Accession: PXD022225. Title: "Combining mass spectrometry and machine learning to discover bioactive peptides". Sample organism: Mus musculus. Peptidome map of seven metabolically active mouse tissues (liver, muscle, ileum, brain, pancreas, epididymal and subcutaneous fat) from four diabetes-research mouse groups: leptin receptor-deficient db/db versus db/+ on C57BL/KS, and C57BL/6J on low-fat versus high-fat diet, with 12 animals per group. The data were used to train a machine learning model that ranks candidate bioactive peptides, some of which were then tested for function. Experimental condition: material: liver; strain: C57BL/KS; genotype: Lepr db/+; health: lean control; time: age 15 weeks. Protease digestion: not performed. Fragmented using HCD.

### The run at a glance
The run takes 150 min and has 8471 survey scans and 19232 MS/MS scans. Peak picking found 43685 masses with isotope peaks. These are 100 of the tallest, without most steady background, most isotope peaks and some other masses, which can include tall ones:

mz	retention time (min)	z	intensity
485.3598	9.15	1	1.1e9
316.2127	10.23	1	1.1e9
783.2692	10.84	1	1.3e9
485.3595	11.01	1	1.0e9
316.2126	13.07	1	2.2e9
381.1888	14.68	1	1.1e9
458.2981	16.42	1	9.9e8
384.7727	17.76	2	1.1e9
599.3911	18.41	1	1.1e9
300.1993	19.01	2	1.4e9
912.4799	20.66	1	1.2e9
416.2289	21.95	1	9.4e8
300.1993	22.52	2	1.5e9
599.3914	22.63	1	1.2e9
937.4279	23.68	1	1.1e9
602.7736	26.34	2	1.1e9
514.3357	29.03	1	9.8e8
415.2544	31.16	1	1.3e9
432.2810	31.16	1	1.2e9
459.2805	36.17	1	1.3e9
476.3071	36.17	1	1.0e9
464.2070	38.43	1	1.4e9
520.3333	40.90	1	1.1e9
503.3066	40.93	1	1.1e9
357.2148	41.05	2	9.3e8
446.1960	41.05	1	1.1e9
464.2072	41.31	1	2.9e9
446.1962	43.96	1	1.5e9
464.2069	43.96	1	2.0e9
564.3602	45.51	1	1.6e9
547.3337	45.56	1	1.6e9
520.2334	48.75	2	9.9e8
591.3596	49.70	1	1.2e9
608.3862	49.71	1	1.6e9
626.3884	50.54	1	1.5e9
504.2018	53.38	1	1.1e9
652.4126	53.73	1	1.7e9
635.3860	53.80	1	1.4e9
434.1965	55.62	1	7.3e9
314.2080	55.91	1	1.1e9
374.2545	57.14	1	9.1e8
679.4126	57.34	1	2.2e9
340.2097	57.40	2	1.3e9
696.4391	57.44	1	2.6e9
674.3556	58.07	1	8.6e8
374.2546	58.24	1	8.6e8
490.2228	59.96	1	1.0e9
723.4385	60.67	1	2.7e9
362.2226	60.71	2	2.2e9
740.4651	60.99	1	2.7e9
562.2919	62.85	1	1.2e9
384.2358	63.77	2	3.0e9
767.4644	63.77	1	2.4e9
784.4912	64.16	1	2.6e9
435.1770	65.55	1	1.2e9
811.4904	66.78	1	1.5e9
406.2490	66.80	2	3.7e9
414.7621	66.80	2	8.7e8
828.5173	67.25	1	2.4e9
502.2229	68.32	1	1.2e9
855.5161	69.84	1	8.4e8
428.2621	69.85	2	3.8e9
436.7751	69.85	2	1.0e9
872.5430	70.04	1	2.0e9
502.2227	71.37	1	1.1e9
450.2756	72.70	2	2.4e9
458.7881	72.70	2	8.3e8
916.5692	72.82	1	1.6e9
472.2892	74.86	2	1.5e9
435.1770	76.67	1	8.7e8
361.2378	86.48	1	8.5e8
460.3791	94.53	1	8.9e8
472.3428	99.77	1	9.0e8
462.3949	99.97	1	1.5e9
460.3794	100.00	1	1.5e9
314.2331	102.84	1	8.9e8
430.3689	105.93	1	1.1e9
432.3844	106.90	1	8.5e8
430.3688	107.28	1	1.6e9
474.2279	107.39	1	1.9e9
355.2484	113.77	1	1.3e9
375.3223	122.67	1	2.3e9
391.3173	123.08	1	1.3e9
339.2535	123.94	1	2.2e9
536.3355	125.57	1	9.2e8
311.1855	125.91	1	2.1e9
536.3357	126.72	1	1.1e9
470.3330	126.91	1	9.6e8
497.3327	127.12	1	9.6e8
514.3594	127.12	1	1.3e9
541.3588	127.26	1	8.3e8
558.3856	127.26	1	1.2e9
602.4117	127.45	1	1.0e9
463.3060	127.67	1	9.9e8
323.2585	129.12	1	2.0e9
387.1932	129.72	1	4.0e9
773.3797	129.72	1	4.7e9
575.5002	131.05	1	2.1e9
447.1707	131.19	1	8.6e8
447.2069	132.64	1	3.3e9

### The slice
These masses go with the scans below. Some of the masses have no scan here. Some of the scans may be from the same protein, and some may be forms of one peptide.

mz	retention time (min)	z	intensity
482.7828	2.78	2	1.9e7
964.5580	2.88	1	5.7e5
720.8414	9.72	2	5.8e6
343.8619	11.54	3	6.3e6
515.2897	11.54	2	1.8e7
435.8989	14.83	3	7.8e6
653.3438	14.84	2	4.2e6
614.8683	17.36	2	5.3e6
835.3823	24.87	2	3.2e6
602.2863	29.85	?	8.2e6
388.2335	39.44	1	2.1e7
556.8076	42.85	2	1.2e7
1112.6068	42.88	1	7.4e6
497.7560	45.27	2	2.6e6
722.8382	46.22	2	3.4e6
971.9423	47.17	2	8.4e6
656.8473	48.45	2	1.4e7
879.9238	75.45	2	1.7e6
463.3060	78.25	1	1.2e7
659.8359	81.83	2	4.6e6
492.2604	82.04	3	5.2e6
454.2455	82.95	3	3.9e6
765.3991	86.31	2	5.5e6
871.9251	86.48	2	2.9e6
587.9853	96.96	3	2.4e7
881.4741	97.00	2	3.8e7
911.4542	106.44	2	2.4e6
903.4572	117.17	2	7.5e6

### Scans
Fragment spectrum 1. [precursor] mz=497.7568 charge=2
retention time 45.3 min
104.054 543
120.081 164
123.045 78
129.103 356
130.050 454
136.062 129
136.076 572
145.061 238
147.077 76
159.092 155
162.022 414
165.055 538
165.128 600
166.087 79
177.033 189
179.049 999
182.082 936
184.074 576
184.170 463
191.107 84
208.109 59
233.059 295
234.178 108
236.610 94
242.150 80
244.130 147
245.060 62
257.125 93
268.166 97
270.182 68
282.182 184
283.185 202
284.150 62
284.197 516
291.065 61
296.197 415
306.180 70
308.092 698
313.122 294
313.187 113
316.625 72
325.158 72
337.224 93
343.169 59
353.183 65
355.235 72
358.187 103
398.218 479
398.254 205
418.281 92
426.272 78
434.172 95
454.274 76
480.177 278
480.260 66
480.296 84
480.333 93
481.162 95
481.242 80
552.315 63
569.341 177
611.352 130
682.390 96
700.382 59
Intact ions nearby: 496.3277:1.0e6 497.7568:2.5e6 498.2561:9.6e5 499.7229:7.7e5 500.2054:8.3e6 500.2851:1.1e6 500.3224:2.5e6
Plausible peptides:
1. [Acetyl]-AKIAQGAMY	highly likely
From: Annexin A6 (Anxa6, P14824)
Assignments:
182.082	y1
313.122	y2
242.150	b2
355.235	b3
426.272	b4
611.352	b6
306.180	b6(2+)
682.390	b7
337.224	b3-H2O
257.125	int AQG
313.187	int IAQ
104.054	immonium M
136.076	immonium Y

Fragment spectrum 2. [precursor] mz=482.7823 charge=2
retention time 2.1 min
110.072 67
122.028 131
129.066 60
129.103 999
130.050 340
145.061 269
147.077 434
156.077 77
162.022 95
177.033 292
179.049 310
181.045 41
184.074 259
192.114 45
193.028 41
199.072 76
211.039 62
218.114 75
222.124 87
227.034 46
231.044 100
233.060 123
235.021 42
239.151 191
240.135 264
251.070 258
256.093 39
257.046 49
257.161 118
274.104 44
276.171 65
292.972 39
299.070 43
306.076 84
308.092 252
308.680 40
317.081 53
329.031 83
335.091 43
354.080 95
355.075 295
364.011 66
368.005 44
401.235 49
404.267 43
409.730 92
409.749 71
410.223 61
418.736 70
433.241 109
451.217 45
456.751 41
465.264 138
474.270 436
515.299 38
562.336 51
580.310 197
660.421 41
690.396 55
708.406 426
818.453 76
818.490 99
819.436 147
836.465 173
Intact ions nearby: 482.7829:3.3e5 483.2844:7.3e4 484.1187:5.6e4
Plausible peptides:
1. KQKFKSAQ	highly likely
From: Betaine--homocysteine S-methyltransferase 1 (Bhmt, O35490)
Assignments:
147.077	y1
218.114	y2
433.241	y4
580.310	y5
708.406	y6
836.465	y7
418.736	y7(2+)
257.161	b2
660.421	b5
818.490	b7
409.749	b7(2+)
129.066	y1-H2O
130.050	y1-NH3
690.396	y6-H2O
818.453	y7-H2O
819.436	y7-NH3
409.730	y7-H2O(2+)
410.223	y7-NH3(2+)
239.151	b2-H2O
240.135	b2-NH3
515.299	b4-NH3
401.235	b7-NH3(2+)
474.270	prec-NH3(2+)
276.171	int KF
404.267	int KFK

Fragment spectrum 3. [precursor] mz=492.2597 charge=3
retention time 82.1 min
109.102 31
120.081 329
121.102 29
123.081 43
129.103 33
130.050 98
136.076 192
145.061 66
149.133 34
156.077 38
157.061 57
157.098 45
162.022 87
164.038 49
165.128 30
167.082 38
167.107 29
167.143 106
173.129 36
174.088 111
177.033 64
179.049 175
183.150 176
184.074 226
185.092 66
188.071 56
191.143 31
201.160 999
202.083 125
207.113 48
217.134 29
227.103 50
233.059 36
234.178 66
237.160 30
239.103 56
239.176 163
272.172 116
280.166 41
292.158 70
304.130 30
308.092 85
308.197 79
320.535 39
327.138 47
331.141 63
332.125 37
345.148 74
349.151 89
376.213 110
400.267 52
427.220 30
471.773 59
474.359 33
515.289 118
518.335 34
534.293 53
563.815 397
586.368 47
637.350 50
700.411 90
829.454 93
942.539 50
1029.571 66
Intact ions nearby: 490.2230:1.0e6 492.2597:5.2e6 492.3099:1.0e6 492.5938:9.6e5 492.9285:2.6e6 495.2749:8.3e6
Plausible peptides:
1. NSFPSLENSVKPR	almost certain
From: Very long chain fatty acid elongase 5 (Elovl5, Q8BHI7)
Assignments:
272.172	y2
400.267	y3
586.368	y5
700.411	y6
829.454	y7
942.539	y8
471.773	y8(2+)
1029.571	y9
515.289	y9(2+)
563.815	y10(2+)
376.213	y10(3+)
637.350	y11(2+)
202.083	b2
349.151	b3
184.074	b2-H2O
331.141	b3-H2O
332.125	b3-NH3
174.088	a2
427.220	int PSLE
120.081	immonium F

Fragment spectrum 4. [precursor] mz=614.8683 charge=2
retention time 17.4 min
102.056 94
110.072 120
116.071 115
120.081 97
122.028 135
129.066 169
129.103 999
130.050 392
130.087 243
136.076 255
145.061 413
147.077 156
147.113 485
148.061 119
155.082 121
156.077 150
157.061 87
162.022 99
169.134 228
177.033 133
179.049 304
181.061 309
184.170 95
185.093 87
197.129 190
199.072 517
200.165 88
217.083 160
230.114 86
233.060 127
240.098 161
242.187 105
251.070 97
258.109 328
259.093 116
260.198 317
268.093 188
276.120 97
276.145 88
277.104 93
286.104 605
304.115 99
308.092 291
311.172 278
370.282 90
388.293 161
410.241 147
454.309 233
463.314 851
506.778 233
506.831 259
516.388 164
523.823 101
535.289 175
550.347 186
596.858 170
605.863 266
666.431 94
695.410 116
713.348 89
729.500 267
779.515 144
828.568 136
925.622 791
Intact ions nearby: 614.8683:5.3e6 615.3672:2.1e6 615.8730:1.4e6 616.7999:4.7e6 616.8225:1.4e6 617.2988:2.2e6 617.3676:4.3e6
Plausible peptides:
1. [Acetyl]-SSSPVNVKKLK	almost certain
From: Heterogeneous nuclear ribonucleoprotein U (Hnrnpu, Q8VEK3)
Assignments:
147.113	y1
260.198	y2
388.293	y3
516.388	y4
729.500	y6
828.568	y7
925.622	y8
463.314	y8(2+)
506.831	y9(2+)
550.347	y10(2+)
130.050	b1
217.083	b2
304.115	b3
713.348	b7
129.103	y1-H2O
130.087	y1-NH3
242.187	y2-H2O
370.282	y3-H2O
199.072	b2-H2O
286.104	b3-H2O
102.056	a1
276.120	a3
605.863	prec-H2O(2+)
169.134	int PV-CO
185.093	int SP
197.129	int PV
311.172	int PVN
410.241	int PVNV
666.431	int PVNVKK

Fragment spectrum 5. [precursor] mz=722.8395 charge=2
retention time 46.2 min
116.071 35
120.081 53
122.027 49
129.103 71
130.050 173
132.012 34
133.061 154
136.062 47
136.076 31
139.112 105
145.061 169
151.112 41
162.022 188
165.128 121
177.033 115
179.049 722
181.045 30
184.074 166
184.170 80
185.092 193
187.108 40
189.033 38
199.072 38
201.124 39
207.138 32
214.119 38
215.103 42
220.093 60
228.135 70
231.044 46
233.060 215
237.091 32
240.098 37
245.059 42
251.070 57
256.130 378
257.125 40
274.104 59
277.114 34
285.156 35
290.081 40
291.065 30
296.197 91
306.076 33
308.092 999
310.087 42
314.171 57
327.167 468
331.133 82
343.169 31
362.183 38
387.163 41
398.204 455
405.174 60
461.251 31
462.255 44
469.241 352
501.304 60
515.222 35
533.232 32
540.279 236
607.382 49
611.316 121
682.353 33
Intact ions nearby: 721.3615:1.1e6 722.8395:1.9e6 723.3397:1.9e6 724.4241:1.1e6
Plausible peptides:
1. [Acetyl]-AAAAAAAAATEQQGSN	almost certain
From: Beta-sarcoglycan (Sgcb, P82349)
Assignments:
133.061	y1
220.093	y2
277.114	y3
405.174	y4
533.232	y5
185.092	b2
256.130	b3
327.167	b4
398.204	b5
469.241	b6
540.279	b7
611.316	b8
682.353	b9
387.163	y4-H2O
515.222	y5-H2O
228.135	a3
214.119	int AAA
285.156	int AAAA

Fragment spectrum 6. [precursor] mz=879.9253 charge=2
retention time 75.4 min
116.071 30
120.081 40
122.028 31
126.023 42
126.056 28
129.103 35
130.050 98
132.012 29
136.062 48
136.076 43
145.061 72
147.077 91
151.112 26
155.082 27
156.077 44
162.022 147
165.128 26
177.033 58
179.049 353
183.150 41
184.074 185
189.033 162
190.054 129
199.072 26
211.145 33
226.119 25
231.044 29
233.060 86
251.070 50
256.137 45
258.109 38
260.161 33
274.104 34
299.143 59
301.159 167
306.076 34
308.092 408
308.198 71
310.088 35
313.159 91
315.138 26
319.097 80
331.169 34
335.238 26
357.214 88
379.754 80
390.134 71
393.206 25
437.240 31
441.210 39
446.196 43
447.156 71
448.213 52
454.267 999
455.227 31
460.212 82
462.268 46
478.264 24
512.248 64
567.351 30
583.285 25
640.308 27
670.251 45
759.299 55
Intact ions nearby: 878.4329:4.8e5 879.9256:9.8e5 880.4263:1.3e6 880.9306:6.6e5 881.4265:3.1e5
Plausible peptides:
1. [Acetyl]-M[Oxidation]EAGPSGAAAGAYLPPLQ	almost certain
From: Protein argonaute-1 (Ago1, Q8CJG1)
Assignments:
147.077	y1
260.161	y2
357.214	y3
454.267	y4
567.351	y5
190.054	b1
319.097	b2
390.134	b3
447.156	b4
759.299	b8
130.050	y1-NH3
437.240	y4-NH3
670.251	b7-H2O
226.119	int AGP
258.109	int EAG
308.198	int LPP
455.227	int PSGAAA
136.076	immonium Y

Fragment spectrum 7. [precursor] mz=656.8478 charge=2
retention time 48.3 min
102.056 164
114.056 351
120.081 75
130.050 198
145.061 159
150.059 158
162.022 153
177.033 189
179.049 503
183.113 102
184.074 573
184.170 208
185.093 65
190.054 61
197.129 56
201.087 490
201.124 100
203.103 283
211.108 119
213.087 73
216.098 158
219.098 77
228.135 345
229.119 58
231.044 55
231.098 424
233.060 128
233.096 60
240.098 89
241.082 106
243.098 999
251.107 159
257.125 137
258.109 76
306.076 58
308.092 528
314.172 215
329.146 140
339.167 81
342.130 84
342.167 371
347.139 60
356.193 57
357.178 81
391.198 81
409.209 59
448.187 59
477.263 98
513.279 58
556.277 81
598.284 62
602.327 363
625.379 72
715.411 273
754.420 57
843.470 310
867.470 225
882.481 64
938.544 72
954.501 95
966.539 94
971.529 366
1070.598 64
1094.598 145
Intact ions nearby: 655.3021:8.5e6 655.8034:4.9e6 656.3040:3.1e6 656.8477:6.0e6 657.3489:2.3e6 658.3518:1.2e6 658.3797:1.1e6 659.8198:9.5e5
Plausible peptides:
1. [Acetyl]-AEVQQLRVQEA	almost certain
From: Protein FAM136A (Fam136a, Q9CR98)
Assignments:
219.098	y2
602.327	y5
715.411	y6
843.470	y7
971.529	y8
1070.598	y9
114.056	b1
243.098	b2
342.167	b3
598.284	b5
867.470	b7
966.539	b8
1094.598	b9
201.087	y2-H2O
329.146	y3-H2O
954.501	y8-NH3
477.263	y8-H2O(2+)
314.172	a3
938.544	a8
201.124	int EV-CO
211.108	int EV-H2O
228.135	int VQ
229.119	int EV
240.098	int QE-H2O
257.125	int QQ
258.109	int QE
339.167	int EVQ-H2O
356.193	int VQQ
357.178	int EVQ
513.279	int RVQE
102.056	immonium E

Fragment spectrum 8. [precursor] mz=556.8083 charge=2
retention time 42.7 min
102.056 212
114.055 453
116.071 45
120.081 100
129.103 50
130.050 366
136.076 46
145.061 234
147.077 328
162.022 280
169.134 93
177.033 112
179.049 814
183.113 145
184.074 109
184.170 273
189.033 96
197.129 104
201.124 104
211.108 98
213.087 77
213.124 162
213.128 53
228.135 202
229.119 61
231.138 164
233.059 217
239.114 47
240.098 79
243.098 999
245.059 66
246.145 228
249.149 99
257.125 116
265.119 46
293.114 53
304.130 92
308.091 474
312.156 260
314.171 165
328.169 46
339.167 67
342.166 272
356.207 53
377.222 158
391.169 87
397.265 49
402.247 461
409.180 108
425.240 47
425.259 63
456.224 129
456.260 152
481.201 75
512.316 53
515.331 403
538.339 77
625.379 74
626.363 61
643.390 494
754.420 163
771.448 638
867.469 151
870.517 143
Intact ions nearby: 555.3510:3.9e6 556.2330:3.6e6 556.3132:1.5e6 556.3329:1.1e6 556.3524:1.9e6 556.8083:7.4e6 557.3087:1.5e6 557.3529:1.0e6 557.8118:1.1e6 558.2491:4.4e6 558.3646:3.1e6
Relative to scan 7, the neutral mass is about 200.08 Da lighter. Shared peaks include that scan's b1, b2, b3 and b7. Shifted by that mass: that scan's y5 to 402.247 (y3 here), y6 to 515.331 (y4 here), y7 to 643.390 (y5 here), y8 to 771.448 (y6 here), y9 to 870.517 (y7 here).
Plausible peptides:
1. [Acetyl]-AEVQQLRVQ	almost certain
From: Protein FAM136A (Fam136a, Q9CR98)
Assignments:
147.077	y1
246.145	y2
402.247	y3
515.331	y4
643.390	y5
771.448	y6
870.517	y7
114.055	b1
243.098	b2
342.166	b3
867.469	b7
130.050	y1-NH3
228.135	y2-H2O
229.119	y2-NH3
626.363	y5-NH3
754.420	y6-NH3
314.171	a3
257.125	int QQ
102.056	immonium E

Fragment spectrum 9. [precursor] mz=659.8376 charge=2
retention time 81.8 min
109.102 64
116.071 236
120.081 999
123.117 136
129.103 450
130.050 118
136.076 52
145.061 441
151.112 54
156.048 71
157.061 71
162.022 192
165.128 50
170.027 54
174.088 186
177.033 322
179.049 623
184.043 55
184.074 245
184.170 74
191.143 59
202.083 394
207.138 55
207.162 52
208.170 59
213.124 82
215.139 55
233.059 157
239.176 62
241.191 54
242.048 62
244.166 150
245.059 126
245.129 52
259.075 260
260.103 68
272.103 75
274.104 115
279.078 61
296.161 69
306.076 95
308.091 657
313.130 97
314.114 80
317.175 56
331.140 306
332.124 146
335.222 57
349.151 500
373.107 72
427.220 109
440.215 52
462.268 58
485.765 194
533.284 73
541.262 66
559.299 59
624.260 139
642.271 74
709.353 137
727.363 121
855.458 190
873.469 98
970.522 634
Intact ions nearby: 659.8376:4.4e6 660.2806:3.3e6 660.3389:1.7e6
Relative to scan 3, the neutral mass is about 156.10 Da lighter. Shared peaks include that scan's b2 and b3. Moved by the same mass, divided by the ion's charge: scan 3's y2 to 116.071 (y1 here), y3 to 244.166 (y2 here), y9 to 873.469 (y8 here), y10(2+) to 485.765 (y9(2+) here), y11(2+) to 559.299 (y10(2+) here).
Plausible peptides:
1. NSFPSLENSVKP	highly likely
From: Very long chain fatty acid elongase 5 (Elovl5, Q8BHI7)
Assignments:
116.071	y1
244.166	y2
873.469	y8
970.522	y9
485.765	y9(2+)
559.299	y10(2+)
202.083	b2
349.151	b3
855.458	y8-H2O
184.074	b2-H2O
331.140	b3-H2O
332.124	b3-NH3
174.088	a2
245.129	int FP
427.220	int PSLE
541.262	int PSLEN
120.081	immonium F

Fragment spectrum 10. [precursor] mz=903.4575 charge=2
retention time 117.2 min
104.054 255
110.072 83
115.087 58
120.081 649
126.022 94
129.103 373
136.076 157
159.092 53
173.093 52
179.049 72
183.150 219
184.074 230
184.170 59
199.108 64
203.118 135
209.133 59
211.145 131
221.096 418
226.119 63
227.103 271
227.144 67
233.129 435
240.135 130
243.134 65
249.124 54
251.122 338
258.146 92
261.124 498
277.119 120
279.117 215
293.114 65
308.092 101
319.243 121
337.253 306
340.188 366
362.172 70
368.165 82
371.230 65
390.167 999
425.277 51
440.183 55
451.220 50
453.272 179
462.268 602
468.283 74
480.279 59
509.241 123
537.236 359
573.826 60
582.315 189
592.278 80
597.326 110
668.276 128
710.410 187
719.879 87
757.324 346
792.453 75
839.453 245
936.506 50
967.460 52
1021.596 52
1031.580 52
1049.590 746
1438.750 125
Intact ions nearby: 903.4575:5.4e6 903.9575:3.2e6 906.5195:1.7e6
Plausible peptides:
1. KEPELLEPIPYEFMA	almost certain
From: Large ribosomal subunit protein eL21 (Rpl21, O09167)
Assignments:
221.096	y2
368.165	y3
757.324	y6
967.460	y8
258.146	b2
597.326	b5
710.410	b6
839.453	b7
936.506	b8
1049.590	b9
573.826	b10(2+)
1438.750	b12
719.879	b12(2+)
240.135	b2-H2O
1031.580	b9-H2O
1021.596	a9
340.188	int PEL
390.167	int PYE
440.183	int YEF
453.272	int PELL
537.236	int PYEF
582.315	int PELLE
668.276	int PYEFM
104.054	immonium M
120.081	immonium F
136.076	immonium Y

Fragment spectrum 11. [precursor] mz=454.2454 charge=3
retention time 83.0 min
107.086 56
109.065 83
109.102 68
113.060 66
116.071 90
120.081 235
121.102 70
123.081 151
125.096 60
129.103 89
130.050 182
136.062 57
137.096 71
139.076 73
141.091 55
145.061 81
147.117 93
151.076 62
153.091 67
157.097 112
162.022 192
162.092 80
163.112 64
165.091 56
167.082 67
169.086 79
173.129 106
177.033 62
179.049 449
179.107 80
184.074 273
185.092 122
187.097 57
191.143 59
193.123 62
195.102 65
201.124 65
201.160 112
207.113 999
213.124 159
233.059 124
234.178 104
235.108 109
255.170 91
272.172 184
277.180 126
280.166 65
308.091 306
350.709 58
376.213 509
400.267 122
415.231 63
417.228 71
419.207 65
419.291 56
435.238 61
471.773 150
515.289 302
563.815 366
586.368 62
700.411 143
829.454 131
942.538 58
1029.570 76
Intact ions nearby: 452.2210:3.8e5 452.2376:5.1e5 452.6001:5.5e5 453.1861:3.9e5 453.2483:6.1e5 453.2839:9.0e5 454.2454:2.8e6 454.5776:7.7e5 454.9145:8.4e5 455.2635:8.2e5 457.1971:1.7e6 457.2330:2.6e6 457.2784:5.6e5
Relative to scan 3, the neutral mass is about 114.04 Da lighter. Shared peaks include scan 3's y6, y7, y8, y8(2+), y9, y9(2+), y10(2+) and y10(3+). Shifted by that mass: scan 3's b3 to 235.108 (b2 here).
Plausible peptides:
1. SFPSLENSVKPR	almost certain
From: Very long chain fatty acid elongase 5 (Elovl5, Q8BHI7)
Assignments:
272.172	y2
400.267	y3
586.368	y5
700.411	y6
350.709	y6(2+)
829.454	y7
415.231	y7(2+)
942.538	y8
471.773	y8(2+)
1029.570	y9
515.289	y9(2+)
563.815	y10(2+)
376.213	y10(3+)
235.108	b2
207.113	a2
120.081	immonium F

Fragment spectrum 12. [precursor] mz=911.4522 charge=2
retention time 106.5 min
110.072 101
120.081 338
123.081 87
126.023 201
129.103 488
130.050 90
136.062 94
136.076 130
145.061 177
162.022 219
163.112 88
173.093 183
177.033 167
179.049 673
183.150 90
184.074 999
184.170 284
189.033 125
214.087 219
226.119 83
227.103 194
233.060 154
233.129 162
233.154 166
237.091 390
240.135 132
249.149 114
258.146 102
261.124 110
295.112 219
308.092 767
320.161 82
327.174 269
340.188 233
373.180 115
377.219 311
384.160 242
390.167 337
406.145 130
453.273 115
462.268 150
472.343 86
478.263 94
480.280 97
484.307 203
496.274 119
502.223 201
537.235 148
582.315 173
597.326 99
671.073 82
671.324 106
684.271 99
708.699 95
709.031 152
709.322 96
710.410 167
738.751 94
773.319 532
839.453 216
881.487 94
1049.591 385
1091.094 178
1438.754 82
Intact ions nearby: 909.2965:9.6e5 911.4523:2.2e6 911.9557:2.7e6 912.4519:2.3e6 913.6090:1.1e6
Compared with scan 10, the neutral mass is about 15.99 Da heavier. The peaks in common include scan 10's b2, b5, b6, b7, b9 and b12. Shifted by that mass: that scan's y2 to 237.091, y3 to 384.160, y6 to 773.319.
Plausible peptides:
1. KEPELLEPIPYEFM[Oxidation]A	almost certain
From: Large ribosomal subunit protein eL21 (Rpl21, O09167)
Assignments:
237.091	y2
384.160	y3
773.319	y6
258.146	b2
597.326	b5
710.410	b6
839.453	b7
1049.591	b9
1438.754	b12
173.093	y2-CH4SO
320.161	y3-CH4SO
709.322	y6-CH4SO
240.135	b2-H2O
340.188	int PEL
390.167	int PYE
453.273	int PELL
537.235	int PYEF
582.315	int PELLE
684.271	int PYEFM[Oxidation]
120.081	immonium F
136.076	immonium Y

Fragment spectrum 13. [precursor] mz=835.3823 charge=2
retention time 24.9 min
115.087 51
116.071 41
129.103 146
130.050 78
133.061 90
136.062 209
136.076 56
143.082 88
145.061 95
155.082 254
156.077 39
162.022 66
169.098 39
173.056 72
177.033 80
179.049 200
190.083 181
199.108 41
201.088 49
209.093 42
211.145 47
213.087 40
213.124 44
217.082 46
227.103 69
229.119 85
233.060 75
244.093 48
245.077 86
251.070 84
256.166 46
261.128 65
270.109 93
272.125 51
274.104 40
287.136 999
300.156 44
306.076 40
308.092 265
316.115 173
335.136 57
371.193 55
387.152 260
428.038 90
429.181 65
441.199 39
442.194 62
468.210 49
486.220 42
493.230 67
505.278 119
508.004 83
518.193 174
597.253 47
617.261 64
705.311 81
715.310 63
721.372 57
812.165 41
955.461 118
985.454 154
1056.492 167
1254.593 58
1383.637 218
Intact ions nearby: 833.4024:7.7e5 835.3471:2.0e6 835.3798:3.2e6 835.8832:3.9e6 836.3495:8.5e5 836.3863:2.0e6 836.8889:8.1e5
Plausible peptides:
1. AALDNEAGGRPAMEPGN	almost certain
From: Heterogeneous nuclear ribonucleoprotein U (Hnrnpu, Q8VEK3)
Assignments:
133.061	y1
190.083	y2
287.136	y3
715.310	y7
985.454	y10
493.230	y10(2+)
1056.492	y11
143.082	b2
256.166	b3
371.193	b4
955.461	b10
1254.593	b13
1383.637	b14
173.056	y2-NH3
270.109	y3-NH3
468.210	b5-NH3
597.253	b6-NH3
115.087	a2
300.156	int ALD
429.181	int PAME

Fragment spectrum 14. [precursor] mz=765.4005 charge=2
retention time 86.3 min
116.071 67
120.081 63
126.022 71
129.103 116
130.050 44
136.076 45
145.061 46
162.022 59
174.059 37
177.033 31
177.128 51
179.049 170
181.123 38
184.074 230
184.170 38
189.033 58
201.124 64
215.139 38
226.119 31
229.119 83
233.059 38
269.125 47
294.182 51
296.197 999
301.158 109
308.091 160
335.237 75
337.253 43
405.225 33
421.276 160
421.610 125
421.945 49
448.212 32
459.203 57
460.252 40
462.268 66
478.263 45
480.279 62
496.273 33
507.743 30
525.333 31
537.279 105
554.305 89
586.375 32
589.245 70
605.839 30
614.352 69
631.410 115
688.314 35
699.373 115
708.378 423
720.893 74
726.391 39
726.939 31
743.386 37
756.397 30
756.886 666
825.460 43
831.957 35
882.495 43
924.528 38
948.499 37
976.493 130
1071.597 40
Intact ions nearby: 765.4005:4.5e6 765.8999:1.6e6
Plausible peptides:
1. [Acetyl]-MERFVVTAPPARN	almost certain
From: CGG triplet repeat-binding protein 1 (Cggbp1, Q8BHG9)
Assignments:
554.305	y5
726.391	y7
825.460	y8
924.528	y9
1071.597	y10
614.352	y11(2+)
174.059	b1
459.203	b3
976.493	b8
537.279	b9(2+)
699.373	b12(2+)
708.378	y7-H2O
605.839	y11-NH3(2+)
589.245	b4-NH3
688.314	b5-NH3
948.499	a8
756.397	prec-H2O(2+)
756.886	prec-NH3(2+)
120.081	immonium F

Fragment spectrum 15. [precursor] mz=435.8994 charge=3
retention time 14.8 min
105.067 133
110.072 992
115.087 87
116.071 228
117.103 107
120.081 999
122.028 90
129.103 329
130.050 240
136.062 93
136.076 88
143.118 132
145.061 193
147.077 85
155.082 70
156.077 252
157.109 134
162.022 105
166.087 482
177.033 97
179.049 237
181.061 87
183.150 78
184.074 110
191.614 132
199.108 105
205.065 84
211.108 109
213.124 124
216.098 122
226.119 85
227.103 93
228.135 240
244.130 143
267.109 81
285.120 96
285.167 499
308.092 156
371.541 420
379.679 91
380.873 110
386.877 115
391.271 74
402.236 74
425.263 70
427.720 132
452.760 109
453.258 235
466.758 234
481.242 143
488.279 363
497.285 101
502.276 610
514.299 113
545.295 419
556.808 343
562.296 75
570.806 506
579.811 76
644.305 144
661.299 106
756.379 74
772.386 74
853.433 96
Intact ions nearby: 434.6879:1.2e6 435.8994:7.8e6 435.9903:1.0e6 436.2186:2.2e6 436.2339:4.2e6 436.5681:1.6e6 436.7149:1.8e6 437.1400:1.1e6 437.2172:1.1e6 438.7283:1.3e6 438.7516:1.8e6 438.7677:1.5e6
Plausible peptides:
1. RQPAPPREAHF	almost certain
From: Large ribosomal subunit protein eL21 (Rpl21, O09167)
Assignments:
166.087	y1
756.379	y6
853.433	y7
285.167	b2
191.614	b3(2+)
453.258	b4
402.236	b7(2+)
466.758	b8(2+)
502.276	b9(2+)
570.806	b10(2+)
562.296	b10-NH3(2+)
425.263	a4
226.119	int QP
110.072	immonium H
120.081	immonium F

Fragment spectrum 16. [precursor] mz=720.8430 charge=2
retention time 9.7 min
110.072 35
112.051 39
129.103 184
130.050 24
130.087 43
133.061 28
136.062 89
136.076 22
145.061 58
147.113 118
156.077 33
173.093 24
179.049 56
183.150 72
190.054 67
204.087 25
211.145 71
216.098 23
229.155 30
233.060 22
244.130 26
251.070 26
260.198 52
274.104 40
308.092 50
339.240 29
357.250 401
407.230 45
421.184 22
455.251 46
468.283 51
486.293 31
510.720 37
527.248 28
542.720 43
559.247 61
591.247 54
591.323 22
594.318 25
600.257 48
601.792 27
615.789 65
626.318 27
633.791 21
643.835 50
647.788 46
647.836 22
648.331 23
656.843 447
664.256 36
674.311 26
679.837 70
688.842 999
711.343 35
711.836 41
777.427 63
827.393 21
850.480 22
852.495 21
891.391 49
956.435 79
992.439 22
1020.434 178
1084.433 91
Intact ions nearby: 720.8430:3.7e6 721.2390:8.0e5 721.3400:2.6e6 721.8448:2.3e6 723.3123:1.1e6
Plausible peptides:
1. SNEVM[Oxidation]SPHGEPIK	highly likely
From: Guanylate cyclase soluble subunit alpha-1 (Gucy1a1, Q9ERL9)
Assignments:
147.113	y1
260.198	y2
357.250	y3
486.293	y4
777.427	y7
664.256	b6
1084.433	b10
542.720	b10(2+)
591.247	b11(2+)
647.788	b12(2+)
129.103	y1-H2O
130.087	y1-NH3
339.240	y3-H2O
468.283	y4-H2O
891.391	b9-CH4SO
1020.434	b10-CH4SO
688.842	prec-CH4SO(2+)
711.836	prec-H2O(2+)
421.184	int PHGE
110.072	immonium H

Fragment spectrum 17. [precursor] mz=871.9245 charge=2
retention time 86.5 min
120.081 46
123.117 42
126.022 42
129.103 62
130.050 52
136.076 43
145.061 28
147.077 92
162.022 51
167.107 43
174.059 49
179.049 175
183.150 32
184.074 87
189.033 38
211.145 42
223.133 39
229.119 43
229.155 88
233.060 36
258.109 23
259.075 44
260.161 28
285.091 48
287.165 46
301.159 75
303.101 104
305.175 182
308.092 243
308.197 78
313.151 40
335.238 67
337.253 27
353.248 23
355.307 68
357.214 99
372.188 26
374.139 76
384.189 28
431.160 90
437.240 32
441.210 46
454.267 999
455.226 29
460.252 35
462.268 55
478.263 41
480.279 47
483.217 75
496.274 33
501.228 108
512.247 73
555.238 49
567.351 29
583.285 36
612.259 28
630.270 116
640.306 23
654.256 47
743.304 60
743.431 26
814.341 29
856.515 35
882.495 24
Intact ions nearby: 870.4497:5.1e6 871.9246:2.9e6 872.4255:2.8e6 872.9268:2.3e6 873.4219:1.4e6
Compared with scan 6, the neutral mass is about 16.00 Da lighter. Shared peaks include scan 6's y1, y2, y3, y4 and y5. Moved by the same mass: scan 6's b2 to 303.101, b3 to 374.139, b4 to 431.160, b8 to 743.304.
Plausible peptides:
1. [Acetyl]-MEAGPSGAAAGAYLPPLQ	almost certain
From: Protein argonaute-1 (Ago1, Q8CJG1)
Assignments:
147.077	y1
260.161	y2
357.214	y3
454.267	y4
567.351	y5
174.059	b1
303.101	b2
374.139	b3
431.160	b4
743.304	b8
814.341	b9
130.050	y1-NH3
437.240	y4-NH3
285.091	b2-H2O
654.256	b7-H2O
145.061	int SG
183.150	int LP-CO
211.145	int LP
258.109	int EAG
308.197	int LPP
313.151	int AGPS
384.189	int PSGAA
455.226	int PSGAAA
136.076	immonium Y

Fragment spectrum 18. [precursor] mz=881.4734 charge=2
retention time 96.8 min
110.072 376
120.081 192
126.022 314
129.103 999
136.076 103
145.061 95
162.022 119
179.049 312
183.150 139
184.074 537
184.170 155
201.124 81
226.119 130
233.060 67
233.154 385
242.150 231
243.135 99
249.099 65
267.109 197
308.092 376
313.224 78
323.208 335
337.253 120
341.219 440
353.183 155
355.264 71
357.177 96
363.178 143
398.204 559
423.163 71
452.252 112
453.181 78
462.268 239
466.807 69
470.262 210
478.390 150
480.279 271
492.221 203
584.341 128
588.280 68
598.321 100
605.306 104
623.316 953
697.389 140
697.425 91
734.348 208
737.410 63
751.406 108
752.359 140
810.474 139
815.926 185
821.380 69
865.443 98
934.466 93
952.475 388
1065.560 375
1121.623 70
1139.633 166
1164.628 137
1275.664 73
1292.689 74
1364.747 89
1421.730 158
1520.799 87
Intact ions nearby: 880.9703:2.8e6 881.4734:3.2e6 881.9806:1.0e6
Plausible peptides:
1. [Acetyl]-AKVEQVLSLEPQHEL	almost certain
From: Vesicle-associated membrane protein-associated protein B (Vapb, Q9QY76)
Assignments:
398.204	y3
623.316	y5
752.359	y6
865.443	y7
952.475	y8
1065.560	y9
1164.628	y10
1292.689	y11
1421.730	y12
1520.799	y13
242.150	b2
341.219	b3
470.262	b4
598.321	b5
697.389	b6
810.474	b7
1139.633	b10
1364.747	b12
751.406	b13(2+)
815.926	b14(2+)
243.135	y2-H2O
605.306	y5-H2O
734.348	y6-H2O
934.466	y8-H2O
1275.664	y11-NH3
323.208	b3-H2O
452.252	b4-H2O
1121.623	b10-H2O
313.224	a3
201.124	int LS
226.119	int PQ
249.099	int HE-H2O
267.109	int HE
357.177	int VEQ
363.178	int PQH
492.221	int EPQH
110.072	immonium H

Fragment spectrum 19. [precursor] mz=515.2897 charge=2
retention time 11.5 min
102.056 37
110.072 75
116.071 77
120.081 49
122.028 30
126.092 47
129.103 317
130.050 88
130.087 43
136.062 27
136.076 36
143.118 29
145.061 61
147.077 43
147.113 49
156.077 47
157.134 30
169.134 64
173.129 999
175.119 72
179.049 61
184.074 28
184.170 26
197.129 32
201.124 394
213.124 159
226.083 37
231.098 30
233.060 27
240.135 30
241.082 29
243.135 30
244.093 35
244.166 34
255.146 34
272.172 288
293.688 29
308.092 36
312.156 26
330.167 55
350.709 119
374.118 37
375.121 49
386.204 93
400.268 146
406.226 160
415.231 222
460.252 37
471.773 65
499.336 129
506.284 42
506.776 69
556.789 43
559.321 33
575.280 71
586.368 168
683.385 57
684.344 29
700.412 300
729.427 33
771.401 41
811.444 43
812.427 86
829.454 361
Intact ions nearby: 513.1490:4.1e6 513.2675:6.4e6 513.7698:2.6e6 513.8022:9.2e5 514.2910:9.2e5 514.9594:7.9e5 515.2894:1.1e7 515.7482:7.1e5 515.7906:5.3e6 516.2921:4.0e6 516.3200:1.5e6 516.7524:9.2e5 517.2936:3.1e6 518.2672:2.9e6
Compared with scan 11, the neutral mass is about 331.15 Da lighter. The peaks in common include scan 11's y2, y3, y5, y6, y6(2+), y7, y7(2+) and y8(2+).
Plausible peptides:
1. SLENSVKPR	almost certain
From: Very long chain fatty acid elongase 5 (Elovl5, Q8BHI7)
Assignments:
175.119	y1
272.172	y2
400.268	y3
499.336	y4
586.368	y5
293.688	y5(2+)
700.412	y6
350.709	y6(2+)
829.454	y7
415.231	y7(2+)
471.773	y8(2+)
201.124	b2
330.167	b3
255.146	y2-NH3
683.385	y6-NH3
811.444	y7-H2O
812.427	y7-NH3
406.226	y7-H2O(2+)
312.156	b3-H2O
173.129	a2
506.284	prec-H2O(2+)
506.776	prec-NH3(2+)
226.083	int EN-H2O
243.135	int LE
244.093	int EN
102.056	immonium E

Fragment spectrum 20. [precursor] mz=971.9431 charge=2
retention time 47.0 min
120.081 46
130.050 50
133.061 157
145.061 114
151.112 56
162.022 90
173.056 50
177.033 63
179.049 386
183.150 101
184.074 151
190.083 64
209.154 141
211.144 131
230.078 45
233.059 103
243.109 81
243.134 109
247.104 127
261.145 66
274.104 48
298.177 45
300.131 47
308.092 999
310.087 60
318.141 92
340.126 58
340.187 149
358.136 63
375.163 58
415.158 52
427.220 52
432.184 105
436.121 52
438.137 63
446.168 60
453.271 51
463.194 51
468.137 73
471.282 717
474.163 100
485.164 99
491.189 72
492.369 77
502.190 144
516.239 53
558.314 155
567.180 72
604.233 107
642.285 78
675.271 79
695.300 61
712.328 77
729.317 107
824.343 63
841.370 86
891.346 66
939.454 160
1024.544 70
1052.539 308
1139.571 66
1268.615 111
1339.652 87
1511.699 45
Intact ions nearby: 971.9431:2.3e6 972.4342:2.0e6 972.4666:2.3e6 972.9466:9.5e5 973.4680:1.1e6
Plausible peptides:
1. [Acetyl]-AADGERSPLLSEAGDGGAGGN	almost certain
From: Type 1 phosphatidylinositol 4,5-bisphosphate 4-phosphatase (Pip4p1, Q3TWL2)
Assignments:
133.061	y1
190.083	y2
247.104	y3
318.141	y4
375.163	y5
432.184	y6
604.233	y8
675.271	y9
891.346	y11
642.285	b6
729.317	b7
939.454	b9
1052.539	b10
1139.571	b11
1268.615	b12
1339.652	b13
1511.699	b15
173.056	y2-NH3
230.078	y3-NH3
300.131	y4-H2O
358.136	y5-NH3
415.158	y6-NH3
1024.544	a10
243.109	int GGAG
298.177	int SPL

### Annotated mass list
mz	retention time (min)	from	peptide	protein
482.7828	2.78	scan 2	KQKFKSAQ	Bhmt
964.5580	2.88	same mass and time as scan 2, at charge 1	KQKFKSAQ	Bhmt
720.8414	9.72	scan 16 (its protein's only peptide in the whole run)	SNEVM[Oxidation]SPHGEPIK	Gucy1a1 (rests on one peptide)
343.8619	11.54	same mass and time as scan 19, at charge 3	SLENSVKPR	Elovl5
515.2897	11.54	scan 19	SLENSVKPR	Elovl5
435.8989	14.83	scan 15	RQPAPPREAHF	Rpl21
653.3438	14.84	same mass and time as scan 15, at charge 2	RQPAPPREAHF	Rpl21
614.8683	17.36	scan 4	[Acetyl]-SSSPVNVKKLK	Hnrnpu
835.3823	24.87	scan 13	AALDNEAGGRPAMEPGN	Hnrnpu
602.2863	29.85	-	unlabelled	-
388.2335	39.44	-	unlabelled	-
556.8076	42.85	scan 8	[Acetyl]-AEVQQLRVQ	Fam136a
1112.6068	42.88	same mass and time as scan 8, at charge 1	[Acetyl]-AEVQQLRVQ	Fam136a
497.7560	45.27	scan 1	[Acetyl]-AKIAQGAMY	Anxa6
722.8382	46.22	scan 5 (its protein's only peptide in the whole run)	[Acetyl]-AAAAAAAAATEQQGSN	Sgcb (rests on one peptide)
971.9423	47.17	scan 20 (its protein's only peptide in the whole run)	[Acetyl]-AADGERSPLLSEAGDGGAGGN	Pip4p1 (rests on one peptide)
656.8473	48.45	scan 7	[Acetyl]-AEVQQLRVQEA	Fam136a
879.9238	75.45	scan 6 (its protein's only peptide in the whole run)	[Acetyl]-M[Oxidation]EAGPSGAAAGAYLPPLQ	Ago1 (rests on one peptide)
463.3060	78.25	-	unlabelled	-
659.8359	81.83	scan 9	NSFPSLENSVKP	Elovl5
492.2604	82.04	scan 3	NSFPSLENSVKPR	Elovl5
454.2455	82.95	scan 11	SFPSLENSVKPR	Elovl5
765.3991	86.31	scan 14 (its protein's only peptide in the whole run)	[Acetyl]-MERFVVTAPPARN	Cggbp1 (rests on one peptide)
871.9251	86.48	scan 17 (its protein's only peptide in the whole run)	[Acetyl]-MEAGPSGAAAGAYLPPLQ	Ago1 (rests on one peptide)
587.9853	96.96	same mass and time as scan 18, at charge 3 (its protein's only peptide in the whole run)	[Acetyl]-AKVEQVLSLEPQHEL	Vapb (rests on one peptide)
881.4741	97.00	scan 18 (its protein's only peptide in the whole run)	[Acetyl]-AKVEQVLSLEPQHEL	Vapb (rests on one peptide)
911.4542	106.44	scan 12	KEPELLEPIPYEFM[Oxidation]A	Rpl21
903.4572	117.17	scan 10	KEPELLEPIPYEFMA	Rpl21

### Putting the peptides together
- Scans 3, 9, 11 and 19: 4 peptides of Very long chain fatty acid elongase 5 (Elovl5, Q8BHI7). These scans cover residues 282-294 of its 299 residues.
- Scans 4 and 13: 2 peptides of Heterogeneous nuclear ribonucleoprotein U (Hnrnpu, Q8VEK3). These scans cover residues 2-12 and 40-56 of its 800 residues.
- Scans 7 and 8: 2 peptides of Protein FAM136A (Fam136a, Q9CR98). These scans cover residues 2-12 of its 138 residues.
- Scans 10, 12 and 15: 2 peptides of Large ribosomal subunit protein eL21 (Rpl21, O09167). These scans cover residues 130-140 and 146-160 of its 160 residues.